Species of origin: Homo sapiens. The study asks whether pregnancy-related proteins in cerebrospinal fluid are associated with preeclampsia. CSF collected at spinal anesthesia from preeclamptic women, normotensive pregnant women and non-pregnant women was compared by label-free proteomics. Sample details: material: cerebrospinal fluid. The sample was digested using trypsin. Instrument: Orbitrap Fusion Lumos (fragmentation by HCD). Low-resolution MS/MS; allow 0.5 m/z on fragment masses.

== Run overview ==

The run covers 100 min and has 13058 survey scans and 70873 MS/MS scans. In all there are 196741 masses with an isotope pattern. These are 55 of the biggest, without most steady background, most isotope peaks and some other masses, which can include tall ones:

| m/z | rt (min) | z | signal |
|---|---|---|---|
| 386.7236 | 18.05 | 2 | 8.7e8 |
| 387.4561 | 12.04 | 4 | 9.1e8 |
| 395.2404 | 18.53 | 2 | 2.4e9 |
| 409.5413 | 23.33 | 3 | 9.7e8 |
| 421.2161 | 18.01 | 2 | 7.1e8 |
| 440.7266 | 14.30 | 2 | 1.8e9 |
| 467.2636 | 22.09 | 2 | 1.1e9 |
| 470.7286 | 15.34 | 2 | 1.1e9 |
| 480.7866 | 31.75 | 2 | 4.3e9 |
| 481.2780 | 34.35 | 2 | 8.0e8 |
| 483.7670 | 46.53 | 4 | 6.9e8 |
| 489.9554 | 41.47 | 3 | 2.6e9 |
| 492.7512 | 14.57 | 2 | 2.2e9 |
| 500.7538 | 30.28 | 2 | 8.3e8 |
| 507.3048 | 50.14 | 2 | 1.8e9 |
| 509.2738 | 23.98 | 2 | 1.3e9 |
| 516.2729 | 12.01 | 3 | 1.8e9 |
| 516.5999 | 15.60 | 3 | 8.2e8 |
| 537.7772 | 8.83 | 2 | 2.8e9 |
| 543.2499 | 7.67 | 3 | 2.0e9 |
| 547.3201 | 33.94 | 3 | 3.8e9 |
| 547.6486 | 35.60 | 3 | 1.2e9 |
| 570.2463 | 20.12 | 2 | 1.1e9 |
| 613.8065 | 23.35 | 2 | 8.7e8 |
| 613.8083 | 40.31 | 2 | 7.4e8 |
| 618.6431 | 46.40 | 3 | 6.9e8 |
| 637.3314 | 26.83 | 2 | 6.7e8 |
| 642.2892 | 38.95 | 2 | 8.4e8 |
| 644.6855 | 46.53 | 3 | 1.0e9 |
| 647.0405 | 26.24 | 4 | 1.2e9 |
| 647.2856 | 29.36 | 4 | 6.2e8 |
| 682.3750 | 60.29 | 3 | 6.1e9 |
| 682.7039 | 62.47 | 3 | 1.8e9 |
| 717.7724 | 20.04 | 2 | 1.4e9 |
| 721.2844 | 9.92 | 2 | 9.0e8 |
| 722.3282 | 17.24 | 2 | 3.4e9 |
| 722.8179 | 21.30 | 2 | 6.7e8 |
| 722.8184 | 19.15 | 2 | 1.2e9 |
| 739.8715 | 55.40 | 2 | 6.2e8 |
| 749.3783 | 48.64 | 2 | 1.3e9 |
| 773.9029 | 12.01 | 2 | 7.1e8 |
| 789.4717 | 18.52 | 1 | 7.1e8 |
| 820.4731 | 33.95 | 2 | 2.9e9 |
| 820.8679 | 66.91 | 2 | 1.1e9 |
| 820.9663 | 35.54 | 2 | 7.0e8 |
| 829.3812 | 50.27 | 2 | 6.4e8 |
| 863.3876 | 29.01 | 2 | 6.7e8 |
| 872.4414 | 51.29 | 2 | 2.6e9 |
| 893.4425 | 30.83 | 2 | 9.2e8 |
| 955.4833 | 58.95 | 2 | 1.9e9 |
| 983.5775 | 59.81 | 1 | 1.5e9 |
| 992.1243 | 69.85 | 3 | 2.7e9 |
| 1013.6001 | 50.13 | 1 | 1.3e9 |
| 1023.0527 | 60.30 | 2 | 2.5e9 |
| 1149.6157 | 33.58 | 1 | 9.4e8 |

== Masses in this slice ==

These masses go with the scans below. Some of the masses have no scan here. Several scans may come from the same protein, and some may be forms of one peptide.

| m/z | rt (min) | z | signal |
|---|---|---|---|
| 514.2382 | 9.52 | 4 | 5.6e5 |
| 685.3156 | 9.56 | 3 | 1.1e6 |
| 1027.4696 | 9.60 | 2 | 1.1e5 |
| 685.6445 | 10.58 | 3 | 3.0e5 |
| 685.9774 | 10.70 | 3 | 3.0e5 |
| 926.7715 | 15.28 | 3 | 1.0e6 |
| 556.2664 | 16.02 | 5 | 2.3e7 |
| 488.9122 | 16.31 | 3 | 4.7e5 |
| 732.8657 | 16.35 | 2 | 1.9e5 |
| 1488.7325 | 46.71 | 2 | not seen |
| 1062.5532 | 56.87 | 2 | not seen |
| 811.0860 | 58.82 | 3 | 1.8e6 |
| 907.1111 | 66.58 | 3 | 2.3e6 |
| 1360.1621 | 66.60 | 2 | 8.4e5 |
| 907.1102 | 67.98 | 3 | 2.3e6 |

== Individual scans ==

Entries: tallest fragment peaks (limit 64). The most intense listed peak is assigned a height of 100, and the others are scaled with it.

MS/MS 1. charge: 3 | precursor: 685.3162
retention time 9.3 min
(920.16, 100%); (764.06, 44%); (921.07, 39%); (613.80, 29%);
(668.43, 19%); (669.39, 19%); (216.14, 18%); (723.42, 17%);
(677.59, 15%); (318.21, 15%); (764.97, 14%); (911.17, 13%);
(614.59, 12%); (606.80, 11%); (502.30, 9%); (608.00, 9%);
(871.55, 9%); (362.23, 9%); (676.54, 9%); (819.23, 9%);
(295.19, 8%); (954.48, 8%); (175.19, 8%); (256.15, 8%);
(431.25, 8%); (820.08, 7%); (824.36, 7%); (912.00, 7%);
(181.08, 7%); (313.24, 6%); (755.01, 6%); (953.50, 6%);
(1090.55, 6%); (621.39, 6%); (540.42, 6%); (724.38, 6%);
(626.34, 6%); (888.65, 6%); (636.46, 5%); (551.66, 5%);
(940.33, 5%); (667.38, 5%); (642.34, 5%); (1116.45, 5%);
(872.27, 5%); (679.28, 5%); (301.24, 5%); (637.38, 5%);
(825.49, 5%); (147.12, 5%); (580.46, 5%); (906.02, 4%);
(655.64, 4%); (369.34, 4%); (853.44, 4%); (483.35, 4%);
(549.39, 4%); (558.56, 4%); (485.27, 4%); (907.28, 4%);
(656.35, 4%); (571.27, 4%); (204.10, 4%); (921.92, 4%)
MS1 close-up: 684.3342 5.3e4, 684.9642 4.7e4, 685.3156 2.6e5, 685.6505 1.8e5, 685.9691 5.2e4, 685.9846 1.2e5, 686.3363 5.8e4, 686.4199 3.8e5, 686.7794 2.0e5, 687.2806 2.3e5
Ion assignments:
m/z 175.19: y1
m/z 626.34: y6
m/z 723.42: y7
m/z 824.36: y8
m/z 953.50: y9
m/z 1090.55: y10
m/z 764.06: y14 2+
m/z 871.55: y16 2+
m/z 920.16: y17 2+
m/z 613.80: y17 3+
m/z 216.14: b2
m/z 313.24: b3
m/z 911.17: y17-H2O 2+
m/z 295.19: b3-H2O
m/z 606.80: b11-H2O 2+
m/z 362.23: y7 2+ or b10-H2O 3+
m/z 819.23: y15-H2O 2+ or y15-NH3 2+
m/z 724.38: y7 iso1
m/z 825.49: y8 iso1
Best candidate: SQPSQPSDHHETPPAAPDR
Reliability: almost certain, 99%
Next best: none
From: Neural cell adhesion molecule L1-like protein (CHL1, O00533)

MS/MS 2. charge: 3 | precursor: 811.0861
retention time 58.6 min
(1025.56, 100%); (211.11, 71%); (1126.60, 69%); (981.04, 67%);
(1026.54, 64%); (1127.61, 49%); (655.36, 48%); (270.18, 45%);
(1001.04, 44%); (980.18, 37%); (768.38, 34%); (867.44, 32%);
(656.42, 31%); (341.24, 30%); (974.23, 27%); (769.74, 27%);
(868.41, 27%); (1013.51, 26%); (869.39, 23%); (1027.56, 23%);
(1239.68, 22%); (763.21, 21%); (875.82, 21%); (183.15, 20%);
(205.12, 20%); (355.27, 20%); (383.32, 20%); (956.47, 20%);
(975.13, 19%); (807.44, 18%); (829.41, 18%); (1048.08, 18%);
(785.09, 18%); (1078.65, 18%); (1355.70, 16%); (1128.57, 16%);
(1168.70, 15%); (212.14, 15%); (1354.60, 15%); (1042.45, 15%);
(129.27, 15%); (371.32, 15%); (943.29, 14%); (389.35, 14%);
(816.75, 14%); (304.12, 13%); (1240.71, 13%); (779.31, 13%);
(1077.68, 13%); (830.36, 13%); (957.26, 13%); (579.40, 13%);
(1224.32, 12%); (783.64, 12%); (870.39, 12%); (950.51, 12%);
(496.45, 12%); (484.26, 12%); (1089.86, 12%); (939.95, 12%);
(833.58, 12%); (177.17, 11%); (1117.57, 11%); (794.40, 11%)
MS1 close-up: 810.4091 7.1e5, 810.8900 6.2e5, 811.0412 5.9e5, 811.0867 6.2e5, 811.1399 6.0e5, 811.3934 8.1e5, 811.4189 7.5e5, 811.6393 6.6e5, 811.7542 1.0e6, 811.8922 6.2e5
Ion assignments:
m/z 341.24: y3
m/z 655.36: y6
m/z 768.38: y7
m/z 867.44: y8
m/z 1077.68: y10
m/z 371.32: b3
m/z 1239.68: b11
m/z 1354.60: b12
m/z 807.44: b7-H2O
m/z 1025.56: a9
m/z 980.18: b18-H2O 2+ or y9
m/z 1240.71: b11 iso1
Best candidate: EKIDPLEVEEGDPIVLPCNPPK
Reliability: highly likely, 90%
Next best: none
From: Neural cell adhesion molecule L1-like protein (CHL1, O00533)

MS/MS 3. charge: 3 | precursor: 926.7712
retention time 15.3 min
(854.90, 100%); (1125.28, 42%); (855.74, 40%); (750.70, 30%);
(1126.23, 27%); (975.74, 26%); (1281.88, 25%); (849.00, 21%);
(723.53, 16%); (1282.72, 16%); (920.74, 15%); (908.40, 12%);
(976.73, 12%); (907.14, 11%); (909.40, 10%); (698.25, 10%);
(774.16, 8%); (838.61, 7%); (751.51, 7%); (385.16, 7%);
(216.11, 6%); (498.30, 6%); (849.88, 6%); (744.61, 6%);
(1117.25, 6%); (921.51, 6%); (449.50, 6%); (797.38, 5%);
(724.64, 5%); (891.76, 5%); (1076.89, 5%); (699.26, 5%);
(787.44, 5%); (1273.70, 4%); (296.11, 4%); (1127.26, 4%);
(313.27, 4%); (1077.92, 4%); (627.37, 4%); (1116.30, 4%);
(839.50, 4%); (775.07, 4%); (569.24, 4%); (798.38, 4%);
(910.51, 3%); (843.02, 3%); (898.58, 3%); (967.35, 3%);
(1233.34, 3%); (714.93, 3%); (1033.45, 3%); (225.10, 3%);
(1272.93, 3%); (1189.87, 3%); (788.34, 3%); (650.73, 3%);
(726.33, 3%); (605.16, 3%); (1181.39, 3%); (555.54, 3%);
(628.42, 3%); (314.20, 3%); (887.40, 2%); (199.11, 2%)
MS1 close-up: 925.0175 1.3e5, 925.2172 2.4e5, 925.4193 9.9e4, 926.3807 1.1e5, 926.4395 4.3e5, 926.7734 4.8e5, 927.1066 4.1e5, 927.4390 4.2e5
Ion assignments:
m/z 627.37: y5
m/z 975.74: y17 2+
m/z 1033.45: y18 2+
m/z 1233.34: y22 2+
m/z 1281.88: y23 2+
m/z 854.90: y23 3+
m/z 216.11: b2
m/z 849.00: y23-H2O 3+
m/z 199.11: b2-NH3
m/z 296.11: b3-NH3
m/z 920.74: precursor-H2O 3+
Best candidate: SQPSQPSDHHETPPAAPDRN[Deamidated]PQNIR selected as M+1
Reliability: highly likely, 90%
Next best: none
From: Neural cell adhesion molecule L1-like protein (CHL1, O00533)

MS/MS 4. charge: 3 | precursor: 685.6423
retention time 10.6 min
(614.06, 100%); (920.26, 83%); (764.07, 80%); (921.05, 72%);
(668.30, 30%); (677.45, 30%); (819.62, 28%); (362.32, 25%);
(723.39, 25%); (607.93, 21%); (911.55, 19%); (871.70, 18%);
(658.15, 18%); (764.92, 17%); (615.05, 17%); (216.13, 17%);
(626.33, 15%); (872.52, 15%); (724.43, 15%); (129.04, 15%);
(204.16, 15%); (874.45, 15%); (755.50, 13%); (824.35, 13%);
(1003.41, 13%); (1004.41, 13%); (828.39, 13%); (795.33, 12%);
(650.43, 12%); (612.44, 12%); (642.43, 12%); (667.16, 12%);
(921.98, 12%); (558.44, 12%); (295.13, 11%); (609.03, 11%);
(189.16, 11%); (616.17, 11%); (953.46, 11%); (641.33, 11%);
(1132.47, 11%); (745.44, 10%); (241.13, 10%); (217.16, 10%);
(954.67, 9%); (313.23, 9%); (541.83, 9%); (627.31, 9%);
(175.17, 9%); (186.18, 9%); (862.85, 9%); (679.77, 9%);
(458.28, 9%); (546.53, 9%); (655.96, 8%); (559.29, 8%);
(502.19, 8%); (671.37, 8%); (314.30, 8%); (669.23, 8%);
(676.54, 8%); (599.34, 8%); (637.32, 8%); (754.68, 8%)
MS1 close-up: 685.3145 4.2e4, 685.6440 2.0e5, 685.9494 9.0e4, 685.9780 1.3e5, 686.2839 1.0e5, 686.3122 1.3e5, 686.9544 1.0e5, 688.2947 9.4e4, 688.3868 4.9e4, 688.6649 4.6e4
Compared with scan 1, the neutral mass is about 0.98 Da heavier. Recurring here: that scan's b2, b3, y1, y7, y8, y9 and y17 2+.
Ion assignments:
m/z 175.17: y1
m/z 458.28: y4
m/z 723.39: y7
m/z 824.35: y8
m/z 953.46: y9
m/z 920.26: y17 2+
m/z 216.13: b2
m/z 313.23: b3
m/z 295.13: b3-H2O
m/z 874.45: b17-H2O 2+
m/z 614.06: y17 3+ or y11 2+
m/z 626.33: y6 or b6
m/z 764.07: y14 2+ or b14 2+
m/z 828.39: b8 or y15 2+
m/z 679.77: precursor-H2O 3+
m/z 724.43: y7 iso1
Best candidate: SQPSQ[Deamidated]PSDHHETPPAAPDR
Reliability: more likely than not, 70%
Next best: SQ[Deamidated]PSQPSDHHETPPAAPDR, less likely, 10%
From: Neural cell adhesion molecule L1-like protein (CHL1, O00533), if the peptide is right

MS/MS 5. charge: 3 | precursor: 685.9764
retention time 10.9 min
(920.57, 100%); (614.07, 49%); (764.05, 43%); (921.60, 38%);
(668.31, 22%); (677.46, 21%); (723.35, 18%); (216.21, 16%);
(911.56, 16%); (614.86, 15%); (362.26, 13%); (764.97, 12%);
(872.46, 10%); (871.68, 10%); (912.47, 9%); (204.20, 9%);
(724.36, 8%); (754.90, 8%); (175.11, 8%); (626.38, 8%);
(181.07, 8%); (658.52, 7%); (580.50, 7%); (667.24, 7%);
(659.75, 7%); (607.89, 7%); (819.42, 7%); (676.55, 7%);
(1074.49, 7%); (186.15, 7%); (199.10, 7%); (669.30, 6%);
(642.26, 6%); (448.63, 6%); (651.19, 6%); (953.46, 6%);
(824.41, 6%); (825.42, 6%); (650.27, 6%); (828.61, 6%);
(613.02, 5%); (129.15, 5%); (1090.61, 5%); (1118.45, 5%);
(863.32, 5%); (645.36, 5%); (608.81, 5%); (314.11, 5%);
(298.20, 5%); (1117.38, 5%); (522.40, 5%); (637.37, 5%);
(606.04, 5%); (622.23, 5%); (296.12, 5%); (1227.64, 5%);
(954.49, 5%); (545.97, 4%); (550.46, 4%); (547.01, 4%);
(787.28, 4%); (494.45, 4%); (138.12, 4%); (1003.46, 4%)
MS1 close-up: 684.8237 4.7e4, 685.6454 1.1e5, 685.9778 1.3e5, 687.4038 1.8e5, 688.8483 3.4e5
Ion assignments:
m/z 175.11: y1
m/z 723.35: y7
m/z 362.26: y7 2+
m/z 824.41: y8
m/z 953.46: y9
m/z 1090.61: y10
m/z 545.97: y10 2+
m/z 1227.64: y11
m/z 871.68: y16 2+
m/z 920.57: y17 2+
m/z 216.21: b2
m/z 911.56: y17-H2O 2+
m/z 199.10: b2-NH3
m/z 296.12: b3-NH3
m/z 614.07: y17 3+ or y11 2+
m/z 764.05: y14 2+ or b14 2+
m/z 724.36: y7 iso1
m/z 954.49: y9 iso1
Best candidate: SQPSQ[Deamidated]PSDHHETPPAAPDR selected as M+1
Reliability: highly likely, 90%
Next best: none
From: Neural cell adhesion molecule L1-like protein (CHL1, O00533)

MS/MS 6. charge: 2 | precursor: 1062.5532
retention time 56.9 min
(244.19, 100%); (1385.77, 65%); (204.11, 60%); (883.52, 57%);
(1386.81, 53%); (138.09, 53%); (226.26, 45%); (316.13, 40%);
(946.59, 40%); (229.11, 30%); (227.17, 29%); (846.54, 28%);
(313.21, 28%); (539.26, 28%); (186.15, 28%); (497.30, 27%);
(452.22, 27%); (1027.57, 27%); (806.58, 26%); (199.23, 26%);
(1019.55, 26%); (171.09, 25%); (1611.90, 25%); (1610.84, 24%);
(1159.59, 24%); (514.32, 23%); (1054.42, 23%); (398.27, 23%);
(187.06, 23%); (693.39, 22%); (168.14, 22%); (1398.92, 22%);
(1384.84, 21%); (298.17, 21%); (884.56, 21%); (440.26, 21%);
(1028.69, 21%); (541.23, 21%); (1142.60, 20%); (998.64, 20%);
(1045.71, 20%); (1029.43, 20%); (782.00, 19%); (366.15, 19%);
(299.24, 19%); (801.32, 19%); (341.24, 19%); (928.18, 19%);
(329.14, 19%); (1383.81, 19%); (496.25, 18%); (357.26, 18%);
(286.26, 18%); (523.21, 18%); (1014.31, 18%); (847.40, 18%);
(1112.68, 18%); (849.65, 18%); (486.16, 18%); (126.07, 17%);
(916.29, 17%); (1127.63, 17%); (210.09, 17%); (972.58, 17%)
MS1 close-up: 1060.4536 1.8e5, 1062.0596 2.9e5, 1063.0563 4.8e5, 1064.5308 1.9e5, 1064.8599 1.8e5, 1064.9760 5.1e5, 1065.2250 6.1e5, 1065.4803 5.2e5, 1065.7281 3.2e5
Ion assignments:
m/z 244.19: y2
m/z 357.26: y3
m/z 946.59: y8
m/z 1045.71: y9
m/z 1159.59: y10
m/z 1385.77: y12
m/z 693.39: y12 2+
m/z 1610.84: y14
m/z 849.65: y15 2+
m/z 199.23: b2
m/z 313.21: b3
m/z 514.32: b5
m/z 226.26: y2-H2O
m/z 1027.57: y9-H2O
m/z 1142.60: y10-NH3
m/z 496.25: b5-H2O
m/z 497.30: b5-NH3
m/z 171.09: a2
m/z 1028.69: y9-H2O iso1
m/z 1386.81: y12 iso1
m/z 1611.90: y14 iso1
Best candidate: VVNNSPQPQ[Deamidated]NVVFDVQ[Deamidated]IPK
Reliability: highly likely, 90%
Next best: VVNNSPQPQN[Deamidated]VVFDVQ[Deamidated]IPK, less likely, 5%
From: Inter-alpha-trypsin inhibitor heavy chain H2 (ITIH2, P19823)

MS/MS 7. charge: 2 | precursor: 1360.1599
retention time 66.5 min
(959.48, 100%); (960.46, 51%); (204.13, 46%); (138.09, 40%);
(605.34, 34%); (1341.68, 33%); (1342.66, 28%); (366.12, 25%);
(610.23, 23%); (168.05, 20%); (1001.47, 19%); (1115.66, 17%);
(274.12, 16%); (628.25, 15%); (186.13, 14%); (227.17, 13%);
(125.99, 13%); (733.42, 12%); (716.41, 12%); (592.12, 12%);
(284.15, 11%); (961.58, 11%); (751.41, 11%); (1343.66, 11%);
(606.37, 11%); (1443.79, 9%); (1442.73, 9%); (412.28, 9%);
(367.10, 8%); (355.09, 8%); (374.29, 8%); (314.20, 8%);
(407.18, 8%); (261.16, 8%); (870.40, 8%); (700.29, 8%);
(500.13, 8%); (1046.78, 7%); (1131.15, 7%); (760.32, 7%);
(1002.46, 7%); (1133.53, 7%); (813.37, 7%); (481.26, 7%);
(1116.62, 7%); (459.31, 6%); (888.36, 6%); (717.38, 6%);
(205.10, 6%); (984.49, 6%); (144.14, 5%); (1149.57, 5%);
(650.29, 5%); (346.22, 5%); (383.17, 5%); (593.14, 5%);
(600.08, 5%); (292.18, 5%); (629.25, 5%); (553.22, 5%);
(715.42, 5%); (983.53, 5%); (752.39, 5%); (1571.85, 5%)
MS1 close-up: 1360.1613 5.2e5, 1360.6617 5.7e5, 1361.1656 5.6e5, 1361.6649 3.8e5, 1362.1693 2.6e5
Ion assignments:
m/z 407.18: y3
m/z 605.34: y5
m/z 733.42: y6
m/z 959.48: y8
m/z 1115.66: y10
m/z 1341.68: y12
m/z 1442.73: y13
m/z 1571.85: y14
m/z 1046.78: y18 2+
m/z 186.13: b3
m/z 412.28: b5
m/z 628.25: b7
m/z 888.36: b9
m/z 1001.47: b10
m/z 715.42: y6-H2O
m/z 716.41: y6-NH3
m/z 168.05: b3-H2O
m/z 481.26: b6-H2O
m/z 610.23: b7-H2O
m/z 870.40: b9-H2O
m/z 983.53: b10-H2O
m/z 606.37: y5 iso1
m/z 629.25: b7 iso1
m/z 717.38: y6-NH3 iso1
m/z 960.46: y8 iso1
m/z 1002.46: b10 iso1
m/z 1116.62: y10 iso1
m/z 1342.66: y12 iso1
m/z 1443.79: y13 iso1
Best candidate: GAGPESEPYIFQ[Deamidated]TPEGVPEQPTFLK
Reliability: highly likely, 90%
Next best: none
From: Neural cell adhesion molecule L1-like protein (CHL1, O00533)

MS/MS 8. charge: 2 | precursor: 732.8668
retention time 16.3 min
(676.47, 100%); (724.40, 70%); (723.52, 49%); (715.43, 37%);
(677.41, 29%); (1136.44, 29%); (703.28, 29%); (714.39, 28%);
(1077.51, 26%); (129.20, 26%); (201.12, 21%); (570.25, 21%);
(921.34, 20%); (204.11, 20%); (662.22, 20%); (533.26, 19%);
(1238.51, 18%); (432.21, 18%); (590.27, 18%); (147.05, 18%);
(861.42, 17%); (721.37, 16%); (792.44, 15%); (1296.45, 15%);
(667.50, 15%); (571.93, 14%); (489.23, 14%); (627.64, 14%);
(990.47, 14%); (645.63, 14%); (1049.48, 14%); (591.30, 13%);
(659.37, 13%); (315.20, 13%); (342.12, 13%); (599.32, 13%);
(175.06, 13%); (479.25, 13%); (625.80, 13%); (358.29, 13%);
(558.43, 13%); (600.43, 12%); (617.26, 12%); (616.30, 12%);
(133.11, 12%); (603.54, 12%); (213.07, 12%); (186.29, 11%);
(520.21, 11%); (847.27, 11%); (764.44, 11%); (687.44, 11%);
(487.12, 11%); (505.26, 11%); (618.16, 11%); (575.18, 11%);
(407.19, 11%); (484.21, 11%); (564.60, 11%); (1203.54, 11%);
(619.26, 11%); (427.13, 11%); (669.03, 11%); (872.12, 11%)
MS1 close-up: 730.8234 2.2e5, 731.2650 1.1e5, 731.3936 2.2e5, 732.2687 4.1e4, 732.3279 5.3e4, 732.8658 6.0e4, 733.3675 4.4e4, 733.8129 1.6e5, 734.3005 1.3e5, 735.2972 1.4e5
Ion assignments:
m/z 147.05: y1
m/z 204.11: y2
m/z 479.25: y4
m/z 616.30: y5
m/z 703.28: y6
m/z 570.25: y10 2+
m/z 676.47: y12 2+
m/z 315.20: y3-NH3
m/z 599.32: y5-NH3
m/z 427.13: a4
m/z 484.21: a5
m/z 723.52: precursor-H2O 2+
Best candidate: IPN[Deamidated]EGHISHFQGK
Reliability: highly likely, 95%
Next best: none
From: Neural cell adhesion molecule L1-like protein (CHL1, O00533)

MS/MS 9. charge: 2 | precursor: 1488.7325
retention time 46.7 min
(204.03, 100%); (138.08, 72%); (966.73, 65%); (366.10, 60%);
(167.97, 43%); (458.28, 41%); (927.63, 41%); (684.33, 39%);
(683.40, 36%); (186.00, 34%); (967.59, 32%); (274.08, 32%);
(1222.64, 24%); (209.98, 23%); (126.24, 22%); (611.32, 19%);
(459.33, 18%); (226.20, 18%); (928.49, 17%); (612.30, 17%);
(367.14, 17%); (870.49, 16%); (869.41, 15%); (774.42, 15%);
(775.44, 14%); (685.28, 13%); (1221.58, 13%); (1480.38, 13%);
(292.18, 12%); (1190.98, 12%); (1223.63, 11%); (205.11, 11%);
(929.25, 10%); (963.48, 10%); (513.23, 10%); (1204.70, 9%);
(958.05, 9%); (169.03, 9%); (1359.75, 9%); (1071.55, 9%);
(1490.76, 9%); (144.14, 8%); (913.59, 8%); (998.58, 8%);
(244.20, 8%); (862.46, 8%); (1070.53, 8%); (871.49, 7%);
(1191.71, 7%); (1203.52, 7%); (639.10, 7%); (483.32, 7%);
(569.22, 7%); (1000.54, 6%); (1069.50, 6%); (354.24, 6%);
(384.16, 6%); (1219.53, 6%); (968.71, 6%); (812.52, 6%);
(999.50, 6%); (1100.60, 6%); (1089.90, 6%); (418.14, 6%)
Ion assignments:
m/z 458.28: y4
m/z 684.33: y6
m/z 870.49: y8
m/z 999.50: y9
m/z 1070.53: y10
m/z 1359.75: y12
m/z 226.20: b2
m/z 513.23: b5
m/z 612.30: b6
m/z 775.44: b7
m/z 862.46: b8
m/z 963.48: b9
m/z 1221.58: b12
m/z 569.22: y5-H2O
m/z 869.41: y16-H2O 2+
m/z 998.58: y19-H2O 2+
m/z 1203.52: b12-H2O
m/z 1204.70: b12-NH3
m/z 685.28: y6 iso1
m/z 871.49: y8 iso1
Best candidate: KPQ[Deamidated]SAVYSTGSNGILLC[Carbamidomethyl]EAEGEPQ[Deamidated]PTIK
Reliability: about even, 50%
Next best: KPQ[Deamidated]SAVYSTGSN[Deamidated]GILLC[Carbamidomethyl]EAEGEPQPTIK, less likely, 15%; KPQ[Deamidated]SAVYSTGSNGILLC[Carbamidomethyl]EAEGEPQPTIK selected as M+1, less likely, 5%
From: Neural cell adhesion molecule L1-like protein (CHL1, O00533), if the peptide is right

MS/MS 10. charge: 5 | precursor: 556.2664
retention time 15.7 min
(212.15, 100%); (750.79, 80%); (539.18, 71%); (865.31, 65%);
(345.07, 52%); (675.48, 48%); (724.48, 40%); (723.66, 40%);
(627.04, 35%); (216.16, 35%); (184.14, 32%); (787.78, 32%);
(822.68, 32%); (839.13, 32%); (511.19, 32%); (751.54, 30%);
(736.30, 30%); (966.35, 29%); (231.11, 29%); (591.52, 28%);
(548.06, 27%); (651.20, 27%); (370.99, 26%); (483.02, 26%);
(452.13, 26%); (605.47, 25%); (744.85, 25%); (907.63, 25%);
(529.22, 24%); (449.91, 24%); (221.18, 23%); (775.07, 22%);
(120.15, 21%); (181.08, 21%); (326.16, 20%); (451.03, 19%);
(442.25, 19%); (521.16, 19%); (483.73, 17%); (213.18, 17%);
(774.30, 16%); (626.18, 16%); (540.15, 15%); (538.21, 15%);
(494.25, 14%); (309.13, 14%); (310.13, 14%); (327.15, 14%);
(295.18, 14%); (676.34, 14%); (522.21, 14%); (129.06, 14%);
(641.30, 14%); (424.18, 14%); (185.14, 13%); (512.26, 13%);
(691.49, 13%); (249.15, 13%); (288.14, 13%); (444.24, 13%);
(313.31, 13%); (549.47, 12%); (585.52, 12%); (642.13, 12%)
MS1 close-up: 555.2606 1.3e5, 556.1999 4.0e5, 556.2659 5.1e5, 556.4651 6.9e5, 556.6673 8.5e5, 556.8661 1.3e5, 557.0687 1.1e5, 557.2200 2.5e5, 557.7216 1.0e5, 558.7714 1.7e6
Ion assignments:
m/z 288.14: y2
m/z 449.91: y7 2+
m/z 591.52: y10 2+
m/z 675.48: y12 2+
m/z 723.66: y13 2+
m/z 774.30: y14 2+
m/z 839.13: y15 2+
m/z 907.63: y16 2+
m/z 605.47: y16 3+
m/z 651.20: y17 3+
m/z 750.79: y20 3+
m/z 822.68: y22 3+
m/z 216.16: b2
m/z 295.18: b3-H2O
m/z 313.31: b3 or b6 2+
m/z 483.02: b9 2+ or y13 3+
m/z 627.04: y11 2+ or y5
Best candidate: SQPSQPSDHHETPPAAPDRN[Deamidated]PQNIR
Reliability: about even, 55%
Next best: SQPSQPSDHHETPPAAPDRNPQN[Deamidated]IR, less likely, 15%; SQPSQPSDHHETPPAAPDRNPQ[Deamidated]NIR, less likely, 15%
From: Neural cell adhesion molecule L1-like protein (CHL1, O00533)

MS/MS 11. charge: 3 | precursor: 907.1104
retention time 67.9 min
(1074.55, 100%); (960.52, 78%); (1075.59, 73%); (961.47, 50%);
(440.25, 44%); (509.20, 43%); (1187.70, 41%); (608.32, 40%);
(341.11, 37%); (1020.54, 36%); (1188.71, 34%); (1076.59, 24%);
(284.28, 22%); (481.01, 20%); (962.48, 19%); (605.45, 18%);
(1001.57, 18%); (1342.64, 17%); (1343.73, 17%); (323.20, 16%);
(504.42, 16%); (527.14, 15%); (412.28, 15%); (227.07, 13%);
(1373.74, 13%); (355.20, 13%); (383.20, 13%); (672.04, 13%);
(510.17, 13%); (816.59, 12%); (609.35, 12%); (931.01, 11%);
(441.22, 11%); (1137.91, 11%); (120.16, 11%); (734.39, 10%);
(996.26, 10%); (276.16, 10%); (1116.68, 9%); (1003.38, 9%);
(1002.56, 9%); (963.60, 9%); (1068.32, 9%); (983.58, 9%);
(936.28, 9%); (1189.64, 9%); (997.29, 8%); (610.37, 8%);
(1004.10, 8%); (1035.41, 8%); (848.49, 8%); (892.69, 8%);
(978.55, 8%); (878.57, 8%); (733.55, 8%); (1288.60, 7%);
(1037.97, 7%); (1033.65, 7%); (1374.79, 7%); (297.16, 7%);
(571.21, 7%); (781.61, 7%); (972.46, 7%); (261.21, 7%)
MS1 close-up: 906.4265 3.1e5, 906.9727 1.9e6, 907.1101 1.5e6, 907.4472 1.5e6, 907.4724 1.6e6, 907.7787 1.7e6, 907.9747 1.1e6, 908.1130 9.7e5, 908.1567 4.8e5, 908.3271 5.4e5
Same neutral mass as scan 7, at another charge. A modification may sit on another residue here, which would move the fragments between the two sites. The peaks in common include that scan's b5, b10 and y5.
Ion assignments:
m/z 605.45: y5
m/z 734.39: y6
m/z 960.52: y8
m/z 481.01: y8 2+
m/z 1116.68: y10
m/z 1342.64: y12
m/z 672.04: y12 2+
m/z 412.28: b5
m/z 1001.57: b10
m/z 983.58: b10-H2O
m/z 120.16: Imm-F
m/z 961.47: y8 iso1
m/z 1002.56: b10 iso1
m/z 1343.73: y12 iso1
Best candidate: GAGPESEPYIFQTPEGVPEQ[Deamidated]PTFLK
Reliability: more likely than not, 80%
Next best: none
From: Neural cell adhesion molecule L1-like protein (CHL1, O00533), if the peptide is right

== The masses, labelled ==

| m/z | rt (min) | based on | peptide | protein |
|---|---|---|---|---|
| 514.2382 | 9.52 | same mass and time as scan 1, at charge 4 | SQPSQPSDHHETPPAAPDR | CHL1 |
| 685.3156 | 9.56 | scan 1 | SQPSQPSDHHETPPAAPDR | CHL1 |
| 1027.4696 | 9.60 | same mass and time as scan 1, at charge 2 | SQPSQPSDHHETPPAAPDR | CHL1 |
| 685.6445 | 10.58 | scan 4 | SQPSQ[Deamidated]PSDHHETPPAAPDR (uncertain) | CHL1, if the peptide is right |
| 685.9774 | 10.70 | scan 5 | SQPSQ[Deamidated]PSDHHETPPAAPDR selected as M+1 | CHL1 |
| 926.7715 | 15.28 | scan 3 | SQPSQPSDHHETPPAAPDRN[Deamidated]PQNIR selected as M+1 | CHL1 |
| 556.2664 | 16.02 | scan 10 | SQPSQPSDHHETPPAAPDRN[Deamidated]PQNIR (site uncertain) | CHL1 |
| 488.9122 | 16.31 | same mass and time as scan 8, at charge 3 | IPN[Deamidated]EGHISHFQGK | CHL1 |
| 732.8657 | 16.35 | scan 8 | IPN[Deamidated]EGHISHFQGK | CHL1 |
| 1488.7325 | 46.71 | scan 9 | KPQ[Deamidated]SAVYSTGSNGILLC[Carbamidomethyl]EAEGEPQ[Deamidated]PTIK (uncertain) | CHL1, if the peptide is right |
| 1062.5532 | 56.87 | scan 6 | VVNNSPQPQ[Deamidated]NVVFDVQ[Deamidated]IPK (site uncertain) | ITIH2 |
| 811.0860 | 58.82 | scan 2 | EKIDPLEVEEGDPIVLPCNPPK | CHL1 |
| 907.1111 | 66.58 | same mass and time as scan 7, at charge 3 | GAGPESEPYIFQ[Deamidated]TPEGVPEQPTFLK | CHL1 |
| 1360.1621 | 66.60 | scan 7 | GAGPESEPYIFQ[Deamidated]TPEGVPEQPTFLK | CHL1 |
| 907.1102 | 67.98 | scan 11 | GAGPESEPYIFQTPEGVPEQ[Deamidated]PTFLK (uncertain) | CHL1, if the peptide is right |

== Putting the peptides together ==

- Scans 1, 2, 3, 5, 7, 8 and 10: 5 peptides of Neural cell adhesion molecule L1-like protein (CHL1, O00533). These scans cover residues 94-106, 136-157, 695-719 and 899-923 of its 1208 residues. Scans 4, 9 and 11 may belong here too.